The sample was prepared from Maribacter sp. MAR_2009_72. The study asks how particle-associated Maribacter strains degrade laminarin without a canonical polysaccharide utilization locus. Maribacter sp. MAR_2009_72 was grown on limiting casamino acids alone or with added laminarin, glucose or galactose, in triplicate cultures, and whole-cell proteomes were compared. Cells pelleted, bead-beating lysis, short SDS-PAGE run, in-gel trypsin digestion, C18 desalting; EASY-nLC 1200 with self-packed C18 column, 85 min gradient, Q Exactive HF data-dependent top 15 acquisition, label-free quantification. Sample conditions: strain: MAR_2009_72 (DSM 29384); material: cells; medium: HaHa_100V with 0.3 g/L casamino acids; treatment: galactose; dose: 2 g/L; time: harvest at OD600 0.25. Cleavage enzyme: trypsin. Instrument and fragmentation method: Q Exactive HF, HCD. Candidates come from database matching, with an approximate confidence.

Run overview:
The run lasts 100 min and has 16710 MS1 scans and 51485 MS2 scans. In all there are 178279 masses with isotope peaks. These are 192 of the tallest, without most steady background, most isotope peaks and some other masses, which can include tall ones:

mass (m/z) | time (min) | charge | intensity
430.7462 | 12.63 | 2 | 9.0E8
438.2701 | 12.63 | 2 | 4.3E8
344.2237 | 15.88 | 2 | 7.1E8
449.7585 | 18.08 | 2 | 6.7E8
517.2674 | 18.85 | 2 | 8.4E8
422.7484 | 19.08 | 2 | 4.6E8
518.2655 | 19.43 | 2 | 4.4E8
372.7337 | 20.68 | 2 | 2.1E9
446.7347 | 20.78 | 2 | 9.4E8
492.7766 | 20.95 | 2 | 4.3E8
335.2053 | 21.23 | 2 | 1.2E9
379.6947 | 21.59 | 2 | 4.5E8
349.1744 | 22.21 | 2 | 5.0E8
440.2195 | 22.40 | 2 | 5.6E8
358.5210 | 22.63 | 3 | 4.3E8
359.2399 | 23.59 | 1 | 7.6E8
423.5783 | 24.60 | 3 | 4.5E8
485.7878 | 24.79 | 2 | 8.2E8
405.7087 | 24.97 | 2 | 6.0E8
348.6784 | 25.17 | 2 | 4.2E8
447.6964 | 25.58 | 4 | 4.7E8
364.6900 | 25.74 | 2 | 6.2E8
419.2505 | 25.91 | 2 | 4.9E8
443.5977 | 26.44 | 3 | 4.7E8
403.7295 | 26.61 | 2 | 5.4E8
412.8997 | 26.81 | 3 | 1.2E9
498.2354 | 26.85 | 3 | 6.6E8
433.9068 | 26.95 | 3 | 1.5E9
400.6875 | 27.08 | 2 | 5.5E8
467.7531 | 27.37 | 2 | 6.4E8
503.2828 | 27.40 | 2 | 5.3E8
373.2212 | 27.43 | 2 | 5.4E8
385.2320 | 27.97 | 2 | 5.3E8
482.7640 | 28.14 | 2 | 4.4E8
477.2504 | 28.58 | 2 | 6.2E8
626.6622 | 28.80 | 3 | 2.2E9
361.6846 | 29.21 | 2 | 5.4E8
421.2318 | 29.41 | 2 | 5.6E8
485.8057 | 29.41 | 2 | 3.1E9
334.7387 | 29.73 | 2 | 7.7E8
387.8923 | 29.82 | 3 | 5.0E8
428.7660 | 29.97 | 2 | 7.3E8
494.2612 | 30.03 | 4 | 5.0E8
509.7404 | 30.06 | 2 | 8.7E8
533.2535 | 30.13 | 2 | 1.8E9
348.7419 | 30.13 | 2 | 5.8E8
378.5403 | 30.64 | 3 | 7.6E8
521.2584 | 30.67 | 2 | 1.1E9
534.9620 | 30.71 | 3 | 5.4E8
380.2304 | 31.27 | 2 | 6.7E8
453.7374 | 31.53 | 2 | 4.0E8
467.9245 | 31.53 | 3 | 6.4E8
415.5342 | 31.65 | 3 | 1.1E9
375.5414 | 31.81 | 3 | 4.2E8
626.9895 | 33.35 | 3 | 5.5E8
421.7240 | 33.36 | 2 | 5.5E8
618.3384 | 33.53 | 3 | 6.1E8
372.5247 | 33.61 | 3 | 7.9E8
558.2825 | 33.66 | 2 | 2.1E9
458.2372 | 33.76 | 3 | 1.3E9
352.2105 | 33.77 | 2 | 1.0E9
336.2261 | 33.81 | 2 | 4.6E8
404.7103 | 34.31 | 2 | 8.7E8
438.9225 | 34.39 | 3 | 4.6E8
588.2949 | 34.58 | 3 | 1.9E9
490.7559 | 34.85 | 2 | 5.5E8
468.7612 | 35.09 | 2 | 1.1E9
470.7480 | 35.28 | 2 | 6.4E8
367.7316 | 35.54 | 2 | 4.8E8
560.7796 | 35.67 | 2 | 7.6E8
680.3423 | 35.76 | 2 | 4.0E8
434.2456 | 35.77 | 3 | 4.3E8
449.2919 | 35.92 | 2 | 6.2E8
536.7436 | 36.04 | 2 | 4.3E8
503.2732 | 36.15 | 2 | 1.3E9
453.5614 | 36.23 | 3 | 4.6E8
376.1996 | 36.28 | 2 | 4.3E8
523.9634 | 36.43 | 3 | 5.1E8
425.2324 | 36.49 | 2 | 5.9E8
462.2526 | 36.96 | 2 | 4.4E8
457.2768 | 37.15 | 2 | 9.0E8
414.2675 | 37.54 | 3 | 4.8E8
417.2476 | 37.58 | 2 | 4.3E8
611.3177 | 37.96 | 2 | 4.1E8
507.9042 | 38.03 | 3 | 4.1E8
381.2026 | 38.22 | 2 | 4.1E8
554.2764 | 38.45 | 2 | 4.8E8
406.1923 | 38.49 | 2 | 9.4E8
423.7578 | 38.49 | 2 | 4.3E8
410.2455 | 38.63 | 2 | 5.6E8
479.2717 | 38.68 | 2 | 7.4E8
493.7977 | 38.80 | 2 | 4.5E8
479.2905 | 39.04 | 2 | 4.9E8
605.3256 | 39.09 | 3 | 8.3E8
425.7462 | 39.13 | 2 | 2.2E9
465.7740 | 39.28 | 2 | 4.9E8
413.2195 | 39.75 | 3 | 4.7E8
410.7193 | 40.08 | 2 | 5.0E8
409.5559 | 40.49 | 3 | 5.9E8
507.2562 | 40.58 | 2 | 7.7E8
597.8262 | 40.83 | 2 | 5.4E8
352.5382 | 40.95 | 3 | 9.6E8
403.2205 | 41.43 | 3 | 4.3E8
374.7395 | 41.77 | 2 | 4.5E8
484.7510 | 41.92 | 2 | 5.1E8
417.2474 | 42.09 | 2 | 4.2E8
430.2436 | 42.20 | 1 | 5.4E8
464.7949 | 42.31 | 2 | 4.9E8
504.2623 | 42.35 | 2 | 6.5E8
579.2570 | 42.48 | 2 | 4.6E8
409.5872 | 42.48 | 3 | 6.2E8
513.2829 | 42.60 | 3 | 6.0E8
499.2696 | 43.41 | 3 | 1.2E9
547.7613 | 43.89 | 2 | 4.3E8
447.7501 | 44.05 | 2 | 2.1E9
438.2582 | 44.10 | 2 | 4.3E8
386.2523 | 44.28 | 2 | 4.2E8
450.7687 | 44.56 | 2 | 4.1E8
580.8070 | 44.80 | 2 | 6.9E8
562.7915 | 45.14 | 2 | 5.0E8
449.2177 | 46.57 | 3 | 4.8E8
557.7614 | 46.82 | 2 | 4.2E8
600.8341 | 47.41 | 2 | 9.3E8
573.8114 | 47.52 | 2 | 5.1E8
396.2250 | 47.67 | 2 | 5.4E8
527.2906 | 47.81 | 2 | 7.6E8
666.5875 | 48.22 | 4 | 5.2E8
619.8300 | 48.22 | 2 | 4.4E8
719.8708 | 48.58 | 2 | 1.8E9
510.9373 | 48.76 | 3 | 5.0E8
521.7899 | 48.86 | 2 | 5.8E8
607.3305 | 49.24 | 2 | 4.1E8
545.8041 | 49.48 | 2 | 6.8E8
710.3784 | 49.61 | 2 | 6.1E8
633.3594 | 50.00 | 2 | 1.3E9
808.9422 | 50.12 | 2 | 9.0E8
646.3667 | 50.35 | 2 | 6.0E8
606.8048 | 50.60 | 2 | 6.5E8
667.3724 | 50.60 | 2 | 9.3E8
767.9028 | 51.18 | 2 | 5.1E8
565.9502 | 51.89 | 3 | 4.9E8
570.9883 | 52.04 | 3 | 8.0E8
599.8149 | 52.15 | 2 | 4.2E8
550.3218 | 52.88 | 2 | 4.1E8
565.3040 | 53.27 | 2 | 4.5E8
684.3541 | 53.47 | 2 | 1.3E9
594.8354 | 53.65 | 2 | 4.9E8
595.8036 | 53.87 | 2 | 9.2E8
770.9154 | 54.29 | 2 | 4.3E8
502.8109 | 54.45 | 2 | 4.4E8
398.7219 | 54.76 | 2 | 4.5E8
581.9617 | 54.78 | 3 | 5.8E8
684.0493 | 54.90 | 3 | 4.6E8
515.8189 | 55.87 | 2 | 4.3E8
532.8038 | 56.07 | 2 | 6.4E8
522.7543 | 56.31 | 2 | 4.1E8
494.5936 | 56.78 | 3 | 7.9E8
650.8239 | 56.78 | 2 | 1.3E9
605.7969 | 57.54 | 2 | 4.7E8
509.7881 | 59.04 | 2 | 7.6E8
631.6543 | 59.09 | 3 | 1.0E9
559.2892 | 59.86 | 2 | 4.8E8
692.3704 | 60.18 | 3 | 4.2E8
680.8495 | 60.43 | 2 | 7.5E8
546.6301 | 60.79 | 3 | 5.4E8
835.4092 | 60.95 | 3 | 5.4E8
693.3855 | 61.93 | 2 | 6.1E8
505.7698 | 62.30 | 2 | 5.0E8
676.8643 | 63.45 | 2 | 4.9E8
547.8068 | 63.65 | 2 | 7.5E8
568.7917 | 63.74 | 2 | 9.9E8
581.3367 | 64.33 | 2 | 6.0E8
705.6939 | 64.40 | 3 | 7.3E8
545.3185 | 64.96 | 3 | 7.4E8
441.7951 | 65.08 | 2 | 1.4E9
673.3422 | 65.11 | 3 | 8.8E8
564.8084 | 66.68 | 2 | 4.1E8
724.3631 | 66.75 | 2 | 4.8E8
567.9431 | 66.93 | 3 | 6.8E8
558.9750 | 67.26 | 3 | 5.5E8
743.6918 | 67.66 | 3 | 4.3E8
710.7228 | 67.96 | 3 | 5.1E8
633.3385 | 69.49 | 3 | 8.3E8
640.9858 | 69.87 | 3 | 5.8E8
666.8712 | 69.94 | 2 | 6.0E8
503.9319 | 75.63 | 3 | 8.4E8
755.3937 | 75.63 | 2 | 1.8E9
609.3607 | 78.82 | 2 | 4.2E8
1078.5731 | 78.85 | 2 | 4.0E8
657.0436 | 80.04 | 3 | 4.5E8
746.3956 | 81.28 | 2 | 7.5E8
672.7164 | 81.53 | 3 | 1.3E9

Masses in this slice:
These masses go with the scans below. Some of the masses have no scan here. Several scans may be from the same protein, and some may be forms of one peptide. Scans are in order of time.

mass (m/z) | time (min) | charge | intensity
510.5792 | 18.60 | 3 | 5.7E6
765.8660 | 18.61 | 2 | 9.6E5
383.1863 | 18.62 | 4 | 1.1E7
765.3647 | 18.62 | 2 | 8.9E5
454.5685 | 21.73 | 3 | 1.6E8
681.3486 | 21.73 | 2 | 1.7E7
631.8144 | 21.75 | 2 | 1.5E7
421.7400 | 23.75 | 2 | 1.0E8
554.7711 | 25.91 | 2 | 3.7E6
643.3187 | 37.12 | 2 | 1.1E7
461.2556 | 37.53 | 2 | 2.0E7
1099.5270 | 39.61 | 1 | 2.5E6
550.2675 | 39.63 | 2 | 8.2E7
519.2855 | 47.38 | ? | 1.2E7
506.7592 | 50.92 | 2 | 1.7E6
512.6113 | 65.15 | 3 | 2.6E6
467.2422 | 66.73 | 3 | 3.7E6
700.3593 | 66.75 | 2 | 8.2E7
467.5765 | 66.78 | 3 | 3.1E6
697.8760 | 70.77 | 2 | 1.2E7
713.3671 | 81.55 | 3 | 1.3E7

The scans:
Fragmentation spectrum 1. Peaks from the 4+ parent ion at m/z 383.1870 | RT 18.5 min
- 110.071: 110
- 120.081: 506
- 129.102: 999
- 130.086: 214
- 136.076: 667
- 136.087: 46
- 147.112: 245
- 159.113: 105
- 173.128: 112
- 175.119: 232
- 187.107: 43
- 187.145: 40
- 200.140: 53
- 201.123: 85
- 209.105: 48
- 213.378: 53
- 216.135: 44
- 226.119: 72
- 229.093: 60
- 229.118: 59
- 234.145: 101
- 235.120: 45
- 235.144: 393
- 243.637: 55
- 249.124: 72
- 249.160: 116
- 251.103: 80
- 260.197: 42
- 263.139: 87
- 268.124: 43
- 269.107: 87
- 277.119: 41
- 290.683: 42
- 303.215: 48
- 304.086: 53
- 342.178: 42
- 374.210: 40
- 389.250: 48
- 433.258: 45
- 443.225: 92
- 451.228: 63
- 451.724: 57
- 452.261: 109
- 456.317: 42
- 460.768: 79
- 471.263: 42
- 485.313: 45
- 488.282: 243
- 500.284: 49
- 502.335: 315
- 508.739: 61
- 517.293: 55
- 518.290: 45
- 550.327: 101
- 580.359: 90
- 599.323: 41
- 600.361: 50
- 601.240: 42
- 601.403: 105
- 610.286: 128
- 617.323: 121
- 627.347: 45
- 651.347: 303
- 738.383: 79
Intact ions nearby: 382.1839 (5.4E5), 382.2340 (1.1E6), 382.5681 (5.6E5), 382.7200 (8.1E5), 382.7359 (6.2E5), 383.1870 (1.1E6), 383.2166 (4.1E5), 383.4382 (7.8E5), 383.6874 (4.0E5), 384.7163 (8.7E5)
First choice: AKQDADYKDNFSK
Match confidence: near certain, 99%
Marked peaks: y1 = 147.112 | y2 = 234.145 | y5 = 610.286 | y6 = 738.383 | y7++ = 451.228 | y8++ = 508.739 | b2 = 200.140 | b4 = 443.225 | y1-H2O = 129.102 | y1-NH3 = 130.086 | y2-H2O = 216.135 | b5-NH3++ = 249.124 | b8-H2O++ = 451.724 | immonium F = 120.081 | immonium Y = 136.076

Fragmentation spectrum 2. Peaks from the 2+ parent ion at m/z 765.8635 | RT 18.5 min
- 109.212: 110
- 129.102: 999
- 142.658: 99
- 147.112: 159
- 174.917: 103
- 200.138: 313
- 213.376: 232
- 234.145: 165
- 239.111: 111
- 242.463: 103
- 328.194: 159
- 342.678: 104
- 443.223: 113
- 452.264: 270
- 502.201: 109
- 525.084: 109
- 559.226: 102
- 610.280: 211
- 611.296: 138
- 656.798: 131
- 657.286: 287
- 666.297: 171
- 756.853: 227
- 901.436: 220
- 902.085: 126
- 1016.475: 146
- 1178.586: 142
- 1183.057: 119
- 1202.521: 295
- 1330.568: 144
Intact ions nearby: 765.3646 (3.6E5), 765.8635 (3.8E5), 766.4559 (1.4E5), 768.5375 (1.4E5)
First choice: AKQDADYKDNFSK as its M+1 isotope
Match confidence: near certain, 99%
Marked peaks: y1 = 147.112 | y2 = 234.145 | y5 = 610.280 | y7 = 901.436 | y8 = 1016.475 | y10 = 1202.521 | y11 = 1330.568 | b2 = 200.138 | b3 = 328.194 | b4 = 443.223 | y1-H2O = 129.102 | y11-H2O++ = 656.798 | y11-NH3++ = 657.286 | precursor-NH3++ = 756.853

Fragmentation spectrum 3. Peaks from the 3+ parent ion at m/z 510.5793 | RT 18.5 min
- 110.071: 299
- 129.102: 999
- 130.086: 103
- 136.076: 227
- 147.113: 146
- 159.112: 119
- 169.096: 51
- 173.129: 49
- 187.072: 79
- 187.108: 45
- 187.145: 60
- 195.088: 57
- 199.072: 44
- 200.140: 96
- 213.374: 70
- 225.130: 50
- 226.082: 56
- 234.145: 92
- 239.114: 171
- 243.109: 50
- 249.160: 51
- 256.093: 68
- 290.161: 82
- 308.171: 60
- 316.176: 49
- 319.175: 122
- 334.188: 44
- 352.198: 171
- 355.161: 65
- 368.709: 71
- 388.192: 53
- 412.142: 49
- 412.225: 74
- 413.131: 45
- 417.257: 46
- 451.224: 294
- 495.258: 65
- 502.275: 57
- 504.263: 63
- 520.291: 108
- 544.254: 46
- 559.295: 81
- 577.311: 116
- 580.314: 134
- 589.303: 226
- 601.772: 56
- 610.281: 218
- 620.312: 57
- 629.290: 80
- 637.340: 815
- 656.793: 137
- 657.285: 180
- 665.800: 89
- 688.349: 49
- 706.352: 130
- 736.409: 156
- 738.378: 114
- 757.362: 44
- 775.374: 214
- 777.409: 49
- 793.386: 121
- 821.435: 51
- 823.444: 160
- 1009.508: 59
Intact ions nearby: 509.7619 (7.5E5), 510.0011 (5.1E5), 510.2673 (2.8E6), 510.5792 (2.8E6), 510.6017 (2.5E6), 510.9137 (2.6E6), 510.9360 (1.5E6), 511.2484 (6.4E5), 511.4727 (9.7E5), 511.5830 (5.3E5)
The same neutral mass as scan 1, at another charge and at about the same time. The peaks in common include that scan's b2, y1, y2, y5, y6 and y7++.
First choice: AKQDADYKDNFSK
Match confidence: near certain, 99%
Marked peaks: y1 = 147.113 | y2 = 234.145 | y4 = 495.258 | y5 = 610.281 | y6 = 738.378 | y7++ = 451.224 | y9++ = 544.254 | y10++ = 601.772 | y11++ = 665.800 | b2 = 200.140 | b6 = 629.290 | y1-H2O = 129.102 | y1-NH3 = 130.086 | y11-H2O++ = 656.793 | y11-NH3++ = 657.285 | immonium Y = 136.076
Likely co-fragmented peptide: HTIPAGESVGYNRK, charge 3, m/z 510.27; its peaks: b2 = 239.114 | b3 = 352.198 | y3 = 417.257 | b5 = 520.291 | b6 = 577.311 | y5 = 637.340 | b7 = 706.352 | y6 = 736.409 | b8 = 793.386 | y7 = 823.444 | y9 = 1009.508

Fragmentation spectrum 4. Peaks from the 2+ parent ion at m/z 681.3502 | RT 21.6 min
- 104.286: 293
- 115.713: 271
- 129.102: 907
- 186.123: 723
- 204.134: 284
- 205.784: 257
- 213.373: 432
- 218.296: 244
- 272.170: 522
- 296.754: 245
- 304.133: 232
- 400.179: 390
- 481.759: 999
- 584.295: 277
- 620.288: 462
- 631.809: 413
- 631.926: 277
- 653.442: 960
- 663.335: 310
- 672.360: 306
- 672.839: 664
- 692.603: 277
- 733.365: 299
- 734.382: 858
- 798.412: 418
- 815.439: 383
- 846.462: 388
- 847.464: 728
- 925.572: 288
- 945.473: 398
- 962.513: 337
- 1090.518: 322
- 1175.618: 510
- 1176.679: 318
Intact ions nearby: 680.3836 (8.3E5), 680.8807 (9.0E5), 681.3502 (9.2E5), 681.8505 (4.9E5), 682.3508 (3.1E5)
First choice: VGNEFGATTGRPR
Match confidence: very likely, 90%
Marked peaks: y2 = 272.170 | y8 = 815.439 | y9 = 962.513 | y9++ = 481.759 | y12++ = 631.809 | b4 = 400.179 | b11 = 1090.518 | y8-NH3 = 798.412 | y9-NH3 = 945.473 | a2 = 129.102

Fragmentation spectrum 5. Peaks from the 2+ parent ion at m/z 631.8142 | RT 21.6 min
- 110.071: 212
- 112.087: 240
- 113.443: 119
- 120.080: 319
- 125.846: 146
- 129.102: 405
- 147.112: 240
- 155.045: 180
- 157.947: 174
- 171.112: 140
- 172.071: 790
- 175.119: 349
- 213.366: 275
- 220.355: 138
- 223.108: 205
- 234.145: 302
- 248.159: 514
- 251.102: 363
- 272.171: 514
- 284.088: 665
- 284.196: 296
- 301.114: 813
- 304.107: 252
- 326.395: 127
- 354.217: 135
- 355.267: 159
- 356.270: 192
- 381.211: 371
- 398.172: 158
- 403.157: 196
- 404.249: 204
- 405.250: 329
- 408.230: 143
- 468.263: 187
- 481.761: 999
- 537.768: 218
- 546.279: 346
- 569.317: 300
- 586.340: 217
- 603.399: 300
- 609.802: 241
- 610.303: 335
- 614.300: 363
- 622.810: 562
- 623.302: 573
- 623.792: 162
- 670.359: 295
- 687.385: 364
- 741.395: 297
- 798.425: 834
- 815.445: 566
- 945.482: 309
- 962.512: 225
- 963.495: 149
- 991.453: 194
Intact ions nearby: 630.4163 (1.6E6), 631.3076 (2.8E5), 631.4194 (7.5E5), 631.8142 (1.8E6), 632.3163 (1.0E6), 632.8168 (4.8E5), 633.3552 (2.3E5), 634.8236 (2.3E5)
Against scan 4, this peptide measures about 99.07 Da lighter. The two peak together, so the shorter may have broken off the longer in the ion source. Shared peaks include that scan's y2, y8, y9 and y9++. Moved by the same mass: scan 4's b4 to 301.114 (b3 here), b11 to 991.453 (b10 here).
First choice: GNEFGATTGRPR
Match confidence: near certain, 99%
Marked peaks: y1 = 175.119 | y2 = 272.171 | y5 = 586.340 | y6 = 687.385 | y8 = 815.445 | y8++ = 408.230 | y9 = 962.512 | y9++ = 481.761 | y10++ = 546.279 | b2 = 172.071 | b3 = 301.114 | b10 = 991.453 | y4-NH3 = 468.263 | y5-NH3 = 569.317 | y6-NH3 = 670.359 | y7-NH3 = 741.395 | y8-NH3 = 798.425 | y9-NH3 = 945.482 | y10-NH3++ = 537.768 | b2-NH3 = 155.045 | b3-NH3 = 284.088 | precursor-H2O++ = 622.810 | precursor-NH3++ = 623.302 | immonium R-NH3 = 112.087 | immonium F = 120.080

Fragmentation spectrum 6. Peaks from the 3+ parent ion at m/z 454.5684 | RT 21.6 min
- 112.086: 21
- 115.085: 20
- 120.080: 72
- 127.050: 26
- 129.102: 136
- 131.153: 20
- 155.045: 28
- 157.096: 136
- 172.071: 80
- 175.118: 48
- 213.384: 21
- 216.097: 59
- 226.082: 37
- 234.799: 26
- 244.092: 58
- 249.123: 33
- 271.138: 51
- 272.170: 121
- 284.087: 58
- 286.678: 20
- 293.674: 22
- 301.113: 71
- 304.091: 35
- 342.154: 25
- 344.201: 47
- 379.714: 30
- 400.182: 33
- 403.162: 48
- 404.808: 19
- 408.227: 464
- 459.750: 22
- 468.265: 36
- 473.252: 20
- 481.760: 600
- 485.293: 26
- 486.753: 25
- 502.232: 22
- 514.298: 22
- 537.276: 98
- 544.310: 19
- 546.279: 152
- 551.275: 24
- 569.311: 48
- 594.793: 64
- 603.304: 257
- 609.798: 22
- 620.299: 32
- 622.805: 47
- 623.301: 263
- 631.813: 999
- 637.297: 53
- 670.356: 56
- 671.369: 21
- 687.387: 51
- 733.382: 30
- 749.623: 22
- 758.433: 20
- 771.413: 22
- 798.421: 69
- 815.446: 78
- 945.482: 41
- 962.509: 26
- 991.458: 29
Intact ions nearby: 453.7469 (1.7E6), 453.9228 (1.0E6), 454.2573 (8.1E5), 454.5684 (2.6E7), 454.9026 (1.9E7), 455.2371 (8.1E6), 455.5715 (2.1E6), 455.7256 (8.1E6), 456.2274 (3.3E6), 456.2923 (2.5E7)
The same neutral mass as scan 4, at another charge and at about the same time. The peaks in common include that scan's b4, y2, y8, y9, y9++ and y12++.
First choice: VGNEFGATTGRPR
Match confidence: near certain, 99%
Marked peaks: y1 = 175.118 | y2 = 272.170 | y4 = 485.293 | y5++ = 293.674 | y6 = 687.387 | y6++ = 344.201 | y7++ = 379.714 | y8 = 815.446 | y8++ = 408.227 | y9 = 962.509 | y9++ = 481.760 | y10++ = 546.279 | y11++ = 603.304 | y12++ = 631.813 | b2 = 157.096 | b3 = 271.138 | b4 = 400.182 | y4-NH3 = 468.265 | y5-NH3 = 569.311 | y6-NH3 = 670.356 | y8-NH3 = 798.421 | y9-NH3 = 945.482 | y9-NH3++ = 473.252 | y10-H2O++ = 537.276 | y11-NH3++ = 594.793 | y12-H2O++ = 622.805 | y12-NH3++ = 623.301 | a2 = 129.102 | GN internal = 172.071 | NE-CO internal = 216.097 | NE-H2O internal = 226.082 | NE internal = 244.092 | GNE internal = 301.113 | immonium R-NH3 = 112.086 | immonium F = 120.080

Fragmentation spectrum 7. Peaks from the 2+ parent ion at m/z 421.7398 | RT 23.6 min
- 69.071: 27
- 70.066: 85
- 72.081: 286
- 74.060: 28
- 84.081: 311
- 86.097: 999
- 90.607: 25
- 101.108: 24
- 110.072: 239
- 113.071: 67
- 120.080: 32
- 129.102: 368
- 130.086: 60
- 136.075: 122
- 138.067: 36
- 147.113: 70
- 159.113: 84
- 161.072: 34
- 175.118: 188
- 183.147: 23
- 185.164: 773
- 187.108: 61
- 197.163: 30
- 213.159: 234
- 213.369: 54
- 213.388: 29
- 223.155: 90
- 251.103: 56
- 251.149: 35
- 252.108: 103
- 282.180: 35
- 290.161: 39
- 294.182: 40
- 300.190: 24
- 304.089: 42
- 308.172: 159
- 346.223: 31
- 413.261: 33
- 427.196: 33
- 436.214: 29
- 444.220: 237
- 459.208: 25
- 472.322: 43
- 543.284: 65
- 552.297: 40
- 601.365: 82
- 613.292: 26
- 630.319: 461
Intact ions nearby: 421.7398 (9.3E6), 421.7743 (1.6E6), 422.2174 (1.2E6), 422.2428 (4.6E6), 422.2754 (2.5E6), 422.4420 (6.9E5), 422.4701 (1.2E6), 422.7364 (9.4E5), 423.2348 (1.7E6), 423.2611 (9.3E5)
First choice: IVSVGPDR
Match confidence: likely, 65%
Marked peaks: y1 = 175.118 | y4 = 444.220 | y5 = 543.284 | y6 = 630.319 | b2 = 213.159 | b3 = 300.190 | y4-NH3 = 427.196 | y6-NH3 = 613.292 | b3-H2O = 282.180 | a2 = 185.164 | VS-CO internal = 159.113 | VS internal = 187.108 | immonium P = 70.066 | immonium V = 72.081 | immonium L/I = 86.097

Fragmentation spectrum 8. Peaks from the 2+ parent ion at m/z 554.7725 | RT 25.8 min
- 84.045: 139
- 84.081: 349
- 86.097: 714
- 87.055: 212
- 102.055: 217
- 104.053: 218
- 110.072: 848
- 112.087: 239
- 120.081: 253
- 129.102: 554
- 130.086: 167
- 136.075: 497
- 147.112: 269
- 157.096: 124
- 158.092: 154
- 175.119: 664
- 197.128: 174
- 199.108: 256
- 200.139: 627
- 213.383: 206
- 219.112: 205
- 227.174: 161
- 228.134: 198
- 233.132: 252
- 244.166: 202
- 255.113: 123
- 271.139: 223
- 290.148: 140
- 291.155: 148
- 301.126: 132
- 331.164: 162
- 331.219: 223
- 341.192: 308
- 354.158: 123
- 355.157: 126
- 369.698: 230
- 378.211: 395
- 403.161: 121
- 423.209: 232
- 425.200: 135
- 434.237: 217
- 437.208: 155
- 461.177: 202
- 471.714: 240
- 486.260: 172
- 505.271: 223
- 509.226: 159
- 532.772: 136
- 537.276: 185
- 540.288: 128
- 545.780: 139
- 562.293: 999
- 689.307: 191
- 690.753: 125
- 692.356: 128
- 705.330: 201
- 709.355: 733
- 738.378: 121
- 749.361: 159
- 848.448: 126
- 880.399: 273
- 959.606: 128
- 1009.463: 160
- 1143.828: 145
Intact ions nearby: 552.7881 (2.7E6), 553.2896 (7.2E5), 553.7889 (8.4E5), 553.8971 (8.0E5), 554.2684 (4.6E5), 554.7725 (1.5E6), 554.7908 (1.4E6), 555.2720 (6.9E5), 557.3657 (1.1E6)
Relative to scan 6, the neutral mass is about 253.15 Da lighter. Recurring here: that scan's b2, b3 and y1. Shifted by that mass: that scan's y6 to 434.237 (y4 here), y8 to 562.293 (y6 here), y9 to 709.355 (y7 here).
First choice: VGNEFGATTGR
Match confidence: near certain, 99%
Marked peaks: y1 = 175.119 | y4 = 434.237 | y5 = 505.271 | y6 = 562.293 | y7 = 709.355 | y10 = 1009.463 | b2 = 157.096 | b3 = 271.139 | y1-NH3 = 158.092 | a2 = 129.102 | immonium E-H2O = 84.045 | immonium N = 87.055 | immonium E = 102.055 | immonium R-NH3 = 112.087 | immonium F = 120.081

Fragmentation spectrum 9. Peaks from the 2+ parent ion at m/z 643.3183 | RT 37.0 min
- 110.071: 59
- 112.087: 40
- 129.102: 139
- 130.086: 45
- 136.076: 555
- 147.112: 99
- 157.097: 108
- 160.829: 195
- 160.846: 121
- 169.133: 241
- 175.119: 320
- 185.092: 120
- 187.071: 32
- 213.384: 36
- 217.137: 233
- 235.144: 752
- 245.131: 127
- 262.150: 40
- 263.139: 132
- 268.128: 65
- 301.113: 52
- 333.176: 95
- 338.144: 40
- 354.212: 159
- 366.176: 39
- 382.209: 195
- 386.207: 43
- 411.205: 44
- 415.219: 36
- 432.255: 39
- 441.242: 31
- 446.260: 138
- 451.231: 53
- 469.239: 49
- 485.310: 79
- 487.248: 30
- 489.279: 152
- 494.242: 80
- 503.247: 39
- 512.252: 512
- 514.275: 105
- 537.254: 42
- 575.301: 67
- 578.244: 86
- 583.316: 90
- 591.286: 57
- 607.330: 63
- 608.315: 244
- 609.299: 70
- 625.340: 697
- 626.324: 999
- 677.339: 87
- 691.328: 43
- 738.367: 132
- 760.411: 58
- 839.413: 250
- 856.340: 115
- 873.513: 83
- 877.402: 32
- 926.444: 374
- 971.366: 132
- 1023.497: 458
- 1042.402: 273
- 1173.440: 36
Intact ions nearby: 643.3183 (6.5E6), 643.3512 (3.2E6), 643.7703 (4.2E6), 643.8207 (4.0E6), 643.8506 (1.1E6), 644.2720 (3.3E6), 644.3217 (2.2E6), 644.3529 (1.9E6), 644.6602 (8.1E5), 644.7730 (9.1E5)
First choice: YVPSTYEIGEK
Match confidence: near certain, 99%
Marked peaks: y1 = 147.112 | y3 = 333.176 | y4 = 446.260 | y5 = 575.301 | y6 = 738.367 | y7 = 839.413 | y8 = 926.444 | y9 = 1023.497 | y9++ = 512.252 | b2 = 263.139 | y1-H2O = 129.102 | y1-NH3 = 130.086 | y7-H2O++ = 411.205 | y9-H2O++ = 503.247 | b2-H2O = 245.131 | a2 = 235.144 | PSTYE internal = 578.244 | PSTYEI internal = 691.328 | immonium Y = 136.076

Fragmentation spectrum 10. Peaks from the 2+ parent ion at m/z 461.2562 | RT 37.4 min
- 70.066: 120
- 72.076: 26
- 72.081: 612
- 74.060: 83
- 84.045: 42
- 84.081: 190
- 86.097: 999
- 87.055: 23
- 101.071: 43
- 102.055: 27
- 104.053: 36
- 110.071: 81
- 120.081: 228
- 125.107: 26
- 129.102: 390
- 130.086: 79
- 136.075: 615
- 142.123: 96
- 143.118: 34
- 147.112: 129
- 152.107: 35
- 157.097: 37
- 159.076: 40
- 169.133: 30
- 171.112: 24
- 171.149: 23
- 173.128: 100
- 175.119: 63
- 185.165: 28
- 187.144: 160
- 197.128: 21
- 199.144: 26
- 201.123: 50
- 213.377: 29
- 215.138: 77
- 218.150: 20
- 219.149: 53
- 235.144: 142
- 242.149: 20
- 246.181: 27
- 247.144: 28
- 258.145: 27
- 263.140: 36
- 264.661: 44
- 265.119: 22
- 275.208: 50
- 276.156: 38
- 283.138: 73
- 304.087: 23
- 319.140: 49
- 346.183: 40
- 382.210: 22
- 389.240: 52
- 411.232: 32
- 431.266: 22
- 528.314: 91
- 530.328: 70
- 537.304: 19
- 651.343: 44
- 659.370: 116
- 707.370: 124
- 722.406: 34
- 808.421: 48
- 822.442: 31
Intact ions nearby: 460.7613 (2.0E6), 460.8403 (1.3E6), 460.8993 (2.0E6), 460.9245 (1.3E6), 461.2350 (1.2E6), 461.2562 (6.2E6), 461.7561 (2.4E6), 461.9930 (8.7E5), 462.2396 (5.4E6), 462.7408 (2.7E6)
First choice: LTGNFLEK
Match confidence: likely, 80%
Marked peaks: y1 = 147.112 | y2 = 276.156 | y3 = 389.240 | y6 = 707.370 | y7 = 808.421 | b2 = 215.138 | y1-H2O = 129.102 | y1-NH3 = 130.086 | y2-H2O = 258.145 | b2-H2O = 197.128 | a2 = 187.144 | GNF internal = 319.140 | immonium T = 74.060 | immonium E-H2O = 84.045 | immonium K-NH3 = 84.081 | immonium L/I = 86.097 | immonium N = 87.055 | immonium E = 102.055 | immonium F = 120.081

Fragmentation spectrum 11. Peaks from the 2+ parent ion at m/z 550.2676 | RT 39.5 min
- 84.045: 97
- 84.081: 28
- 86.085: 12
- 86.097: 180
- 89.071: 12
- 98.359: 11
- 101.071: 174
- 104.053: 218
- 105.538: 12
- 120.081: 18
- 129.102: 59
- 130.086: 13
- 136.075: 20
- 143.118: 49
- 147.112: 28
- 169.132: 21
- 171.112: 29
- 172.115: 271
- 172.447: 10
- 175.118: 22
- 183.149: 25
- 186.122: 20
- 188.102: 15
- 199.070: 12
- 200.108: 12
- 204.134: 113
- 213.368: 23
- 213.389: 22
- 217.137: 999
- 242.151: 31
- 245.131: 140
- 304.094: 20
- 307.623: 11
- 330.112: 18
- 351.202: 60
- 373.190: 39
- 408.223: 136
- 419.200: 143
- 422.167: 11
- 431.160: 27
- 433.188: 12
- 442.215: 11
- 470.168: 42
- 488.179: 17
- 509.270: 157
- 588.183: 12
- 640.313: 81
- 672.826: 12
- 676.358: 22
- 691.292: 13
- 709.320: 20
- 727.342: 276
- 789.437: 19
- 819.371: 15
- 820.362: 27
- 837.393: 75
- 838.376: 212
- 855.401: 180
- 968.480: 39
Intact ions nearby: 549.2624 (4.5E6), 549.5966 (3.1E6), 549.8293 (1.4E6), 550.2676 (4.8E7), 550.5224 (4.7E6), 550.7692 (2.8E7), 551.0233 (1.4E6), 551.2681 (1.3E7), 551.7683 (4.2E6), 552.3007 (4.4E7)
First choice: MIQSMTGFGK
Match confidence: near certain, 99%
Marked peaks: y1 = 147.112 | y2 = 204.134 | y3 = 351.202 | y4 = 408.223 | y5 = 509.270 | y6 = 640.313 | y7 = 727.342 | y8 = 855.401 | y9 = 968.480 | b2 = 245.131 | b3 = 373.190 | y1-H2O = 129.102 | y1-NH3 = 130.086 | y2-H2O = 186.122 | y8-H2O = 837.393 | y8-NH3 = 838.376 | y8-H2O++ = 419.200 | b4-H2O = 442.215 | a2 = 217.137 | IQ internal = 242.151 | immonium Q-NH3 = 84.045 | immonium K-NH3 = 84.081 | immonium L/I = 86.097 | immonium Q = 101.071 | immonium M = 104.053 | immonium F = 120.081

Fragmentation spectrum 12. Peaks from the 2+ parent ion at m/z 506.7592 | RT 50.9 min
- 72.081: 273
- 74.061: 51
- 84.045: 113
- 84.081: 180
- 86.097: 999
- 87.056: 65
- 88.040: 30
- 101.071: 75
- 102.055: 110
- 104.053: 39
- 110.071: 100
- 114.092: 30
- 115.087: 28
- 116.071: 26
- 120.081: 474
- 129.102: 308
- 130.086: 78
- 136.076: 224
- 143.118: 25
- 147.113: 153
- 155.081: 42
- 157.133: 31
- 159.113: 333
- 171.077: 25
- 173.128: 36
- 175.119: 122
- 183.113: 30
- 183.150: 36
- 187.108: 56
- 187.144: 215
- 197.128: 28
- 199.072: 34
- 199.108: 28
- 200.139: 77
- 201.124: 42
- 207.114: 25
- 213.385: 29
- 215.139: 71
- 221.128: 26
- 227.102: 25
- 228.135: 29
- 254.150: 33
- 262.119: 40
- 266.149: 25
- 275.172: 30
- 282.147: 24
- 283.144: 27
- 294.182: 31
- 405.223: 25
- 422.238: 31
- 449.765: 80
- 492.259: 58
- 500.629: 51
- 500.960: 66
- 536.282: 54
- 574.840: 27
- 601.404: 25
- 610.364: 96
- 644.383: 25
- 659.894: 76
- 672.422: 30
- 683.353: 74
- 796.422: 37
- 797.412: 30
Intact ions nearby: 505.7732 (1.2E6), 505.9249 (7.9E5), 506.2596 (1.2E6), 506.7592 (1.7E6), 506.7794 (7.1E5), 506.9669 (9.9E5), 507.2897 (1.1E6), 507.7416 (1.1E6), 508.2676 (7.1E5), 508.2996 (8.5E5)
First choice: ESIFNFQK
Match confidence: near certain, 99%
Marked peaks: y1 = 147.113 | y2 = 275.172 | y3 = 422.238 | y4 = 536.282 | y5 = 683.353 | y6 = 796.422 | y1-H2O = 129.102 | y1-NH3 = 130.086 | b2-H2O = 199.072 | a1 = 102.055 | immonium E-H2O = 84.045 | immonium K-NH3 = 84.081 | immonium L/I = 86.097 | immonium N = 87.056 | immonium Q = 101.071 | immonium F = 120.081

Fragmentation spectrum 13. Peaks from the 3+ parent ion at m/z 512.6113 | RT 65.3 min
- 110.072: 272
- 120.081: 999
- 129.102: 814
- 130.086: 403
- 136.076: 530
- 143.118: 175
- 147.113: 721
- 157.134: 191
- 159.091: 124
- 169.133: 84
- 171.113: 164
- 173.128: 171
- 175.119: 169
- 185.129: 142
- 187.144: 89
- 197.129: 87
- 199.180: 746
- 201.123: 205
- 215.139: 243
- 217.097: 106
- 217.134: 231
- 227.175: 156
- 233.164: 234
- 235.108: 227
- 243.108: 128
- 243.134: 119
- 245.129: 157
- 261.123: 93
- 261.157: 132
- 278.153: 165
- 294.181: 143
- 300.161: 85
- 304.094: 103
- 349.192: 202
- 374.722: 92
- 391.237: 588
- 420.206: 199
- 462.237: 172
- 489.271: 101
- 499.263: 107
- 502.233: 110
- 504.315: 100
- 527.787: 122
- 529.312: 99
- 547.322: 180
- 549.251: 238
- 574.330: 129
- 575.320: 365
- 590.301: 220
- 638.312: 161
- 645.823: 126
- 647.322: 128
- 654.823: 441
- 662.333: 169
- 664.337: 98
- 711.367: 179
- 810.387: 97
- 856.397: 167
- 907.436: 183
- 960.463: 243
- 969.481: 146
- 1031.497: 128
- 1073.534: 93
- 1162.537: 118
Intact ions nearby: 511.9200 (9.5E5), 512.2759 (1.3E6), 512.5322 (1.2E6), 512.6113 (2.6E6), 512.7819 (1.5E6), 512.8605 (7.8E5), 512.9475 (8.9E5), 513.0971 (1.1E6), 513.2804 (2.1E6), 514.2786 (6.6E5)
First choice: LLEMALRFPDAMK as its M+1 isotope
Match confidence: near certain, 99%
Marked peaks: y1 = 147.113 | y2 = 278.153 | y3 = 349.192 | y10++ = 590.301 | y11++ = 654.823 | y12++ = 711.367 | b2 = 227.175 | y1-H2O = 129.102 | y1-NH3 = 130.086 | y2-NH3 = 261.123 | y11-H2O++ = 645.823 | b9-NH3++ = 527.787 | a2 = 199.180 | immonium F = 120.081

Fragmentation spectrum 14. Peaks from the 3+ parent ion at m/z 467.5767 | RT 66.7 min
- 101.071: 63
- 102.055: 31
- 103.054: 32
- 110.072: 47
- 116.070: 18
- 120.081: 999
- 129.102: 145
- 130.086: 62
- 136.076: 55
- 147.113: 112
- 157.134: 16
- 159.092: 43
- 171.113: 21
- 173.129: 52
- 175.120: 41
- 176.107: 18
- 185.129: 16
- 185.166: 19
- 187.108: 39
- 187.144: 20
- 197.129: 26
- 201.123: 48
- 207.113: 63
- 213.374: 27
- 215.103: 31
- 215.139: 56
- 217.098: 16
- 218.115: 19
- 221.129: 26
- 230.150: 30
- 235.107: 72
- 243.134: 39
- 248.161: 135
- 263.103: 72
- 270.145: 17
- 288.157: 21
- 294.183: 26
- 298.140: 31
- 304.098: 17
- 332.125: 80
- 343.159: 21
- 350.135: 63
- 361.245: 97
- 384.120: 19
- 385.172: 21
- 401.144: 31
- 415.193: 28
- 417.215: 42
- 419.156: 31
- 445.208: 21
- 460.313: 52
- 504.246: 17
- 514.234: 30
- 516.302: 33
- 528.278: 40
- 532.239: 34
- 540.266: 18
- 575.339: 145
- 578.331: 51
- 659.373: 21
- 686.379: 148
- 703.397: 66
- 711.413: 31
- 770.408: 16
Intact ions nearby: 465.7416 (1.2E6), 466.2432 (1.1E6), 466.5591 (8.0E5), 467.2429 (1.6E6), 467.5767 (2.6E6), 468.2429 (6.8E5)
First choice: FDSISFQDVLTK as its M+1 isotope
Match confidence: near certain, 99%
Marked peaks: y1 = 147.113 | y2 = 248.161 | y3 = 361.245 | y4 = 460.313 | y5 = 575.339 | y6 = 703.397 | b2 = 263.103 | b3 = 350.135 | y1-H2O = 129.102 | y1-NH3 = 130.086 | y2-H2O = 230.150 | y2-NH3++ = 116.070 | y6-NH3 = 686.379 | b3-H2O = 332.125 | b4-H2O = 445.208 | b5-H2O = 532.239 | a2 = 235.107 | SI-CO internal = 173.129 | DV-CO internal = 187.108 | LT-CO internal = 187.144 | LT-H2O internal = 197.129 | SI internal = 201.123 | DV internal = 215.103 | LT internal = 215.139 | SIS-H2O internal = 270.145 | SIS internal = 288.157 | QDV internal = 343.159 | immonium Q = 101.071 | immonium F = 120.081

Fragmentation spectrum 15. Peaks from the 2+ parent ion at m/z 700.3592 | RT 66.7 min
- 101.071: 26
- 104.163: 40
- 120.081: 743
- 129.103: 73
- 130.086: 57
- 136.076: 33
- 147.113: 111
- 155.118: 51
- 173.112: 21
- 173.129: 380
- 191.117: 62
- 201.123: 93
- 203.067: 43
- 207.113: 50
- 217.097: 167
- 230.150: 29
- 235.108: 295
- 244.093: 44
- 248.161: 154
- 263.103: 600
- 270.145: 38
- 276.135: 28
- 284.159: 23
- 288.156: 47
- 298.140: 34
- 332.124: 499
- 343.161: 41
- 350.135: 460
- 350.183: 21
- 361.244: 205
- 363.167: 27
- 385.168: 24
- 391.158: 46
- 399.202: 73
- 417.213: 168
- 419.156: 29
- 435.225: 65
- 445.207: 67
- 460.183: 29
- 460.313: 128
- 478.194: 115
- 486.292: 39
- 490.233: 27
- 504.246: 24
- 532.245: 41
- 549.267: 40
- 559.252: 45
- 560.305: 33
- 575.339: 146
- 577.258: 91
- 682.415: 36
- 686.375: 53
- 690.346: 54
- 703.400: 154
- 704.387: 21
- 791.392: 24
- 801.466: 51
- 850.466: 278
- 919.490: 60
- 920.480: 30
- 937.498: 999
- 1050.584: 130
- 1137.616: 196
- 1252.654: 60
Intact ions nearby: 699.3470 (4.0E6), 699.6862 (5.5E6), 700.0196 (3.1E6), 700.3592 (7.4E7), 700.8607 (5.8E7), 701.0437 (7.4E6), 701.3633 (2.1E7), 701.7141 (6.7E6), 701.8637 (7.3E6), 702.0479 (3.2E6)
First choice: FDSISFQDVLTK
Match confidence: near certain, 99%
Marked peaks: y1 = 147.113 | y2 = 248.161 | y3 = 361.244 | y4 = 460.313 | y5 = 575.339 | y6 = 703.400 | y7 = 850.466 | y8 = 937.498 | y9 = 1050.584 | y10 = 1137.616 | b2 = 263.103 | b3 = 350.135 | y1-H2O = 129.103 | y1-NH3 = 130.086 | y2-H2O = 230.150 | y6-NH3 = 686.375 | y8-H2O = 919.490 | y8-NH3 = 920.480 | y10-H2O++ = 560.305 | b3-H2O = 332.124 | b4-H2O = 445.207 | b5-H2O = 532.245 | a2 = 235.108 | SI-CO internal = 173.129 | SI internal = 201.123 | DS internal = 203.067 | QD internal = 244.093 | SIS-H2O internal = 270.145 | FQ internal = 276.135 | SIS internal = 288.156 | QDV internal = 343.161 | SFQ internal = 363.167 | SISF internal = 435.225 | SFQD internal = 478.194 | FQDV internal = 490.233 | immonium Q = 101.071 | immonium F = 120.081

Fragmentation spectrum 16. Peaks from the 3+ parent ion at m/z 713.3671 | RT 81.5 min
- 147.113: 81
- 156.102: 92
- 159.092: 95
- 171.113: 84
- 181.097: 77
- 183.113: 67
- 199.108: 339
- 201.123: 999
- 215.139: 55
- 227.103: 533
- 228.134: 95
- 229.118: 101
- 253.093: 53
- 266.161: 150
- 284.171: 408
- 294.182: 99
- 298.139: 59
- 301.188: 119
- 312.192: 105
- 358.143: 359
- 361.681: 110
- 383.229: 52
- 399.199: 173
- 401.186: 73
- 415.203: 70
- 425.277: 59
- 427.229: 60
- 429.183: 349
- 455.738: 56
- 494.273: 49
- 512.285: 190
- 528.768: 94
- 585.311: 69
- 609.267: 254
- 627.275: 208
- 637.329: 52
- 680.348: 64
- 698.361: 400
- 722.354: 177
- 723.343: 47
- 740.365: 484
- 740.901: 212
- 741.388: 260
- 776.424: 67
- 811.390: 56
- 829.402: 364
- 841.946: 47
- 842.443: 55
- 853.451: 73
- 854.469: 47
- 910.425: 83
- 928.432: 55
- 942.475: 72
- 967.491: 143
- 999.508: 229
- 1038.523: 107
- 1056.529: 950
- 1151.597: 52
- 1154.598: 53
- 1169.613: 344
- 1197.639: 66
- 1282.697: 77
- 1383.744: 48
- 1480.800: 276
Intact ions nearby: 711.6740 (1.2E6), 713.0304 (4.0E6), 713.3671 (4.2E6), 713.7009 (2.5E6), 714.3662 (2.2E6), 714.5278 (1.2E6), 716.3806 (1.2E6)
First choice: not identified

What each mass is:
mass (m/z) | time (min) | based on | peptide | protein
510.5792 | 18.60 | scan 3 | AKQDADYKDNFSK | -
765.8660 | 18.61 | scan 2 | AKQDADYKDNFSK as its M+1 isotope | -
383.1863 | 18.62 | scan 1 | AKQDADYKDNFSK | -
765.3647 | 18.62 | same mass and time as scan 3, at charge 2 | AKQDADYKDNFSK | -
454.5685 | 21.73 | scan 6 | VGNEFGATTGRPR | purA
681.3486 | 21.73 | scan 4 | VGNEFGATTGRPR | purA
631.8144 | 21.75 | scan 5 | GNEFGATTGRPR | purA
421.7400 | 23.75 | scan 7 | IVSVGPDR (uncertain) | purA, if the peptide is right
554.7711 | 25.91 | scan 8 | VGNEFGATTGR | purA
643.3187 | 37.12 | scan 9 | YVPSTYEIGEK | -
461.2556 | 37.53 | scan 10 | LTGNFLEK (uncertain) | -
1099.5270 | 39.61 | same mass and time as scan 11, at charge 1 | MIQSMTGFGK | YicC family protein (A0A223V3M8)
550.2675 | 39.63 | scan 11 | MIQSMTGFGK | YicC family protein (A0A223V3M8)
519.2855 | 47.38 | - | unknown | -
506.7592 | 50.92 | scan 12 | ESIFNFQK | -
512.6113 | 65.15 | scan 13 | LLEMALRFPDAMK as its M+1 isotope | a variant or close relative of YicC family protein (A0A223V3M8)
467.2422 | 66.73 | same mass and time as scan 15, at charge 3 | FDSISFQDVLTK | -
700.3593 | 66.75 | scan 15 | FDSISFQDVLTK | -
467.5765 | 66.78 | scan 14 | FDSISFQDVLTK as its M+1 isotope | -
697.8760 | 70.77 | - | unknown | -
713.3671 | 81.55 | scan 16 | unknown | -

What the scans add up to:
- Scans 4, 5, 6 and 8: 3 peptides of Adenylosuccinate synthetase (purA, A0A1H4Q290, Maribacter dokdonensis). These scans cover residues 293-305 of its 423 residues. Scan 7 may belong here too.
- Scans 11 and 13: 2 peptides of YicC family protein (CJ263_07145, A0A223V3M8, Maribacter cobaltidurans) or of its close relatives.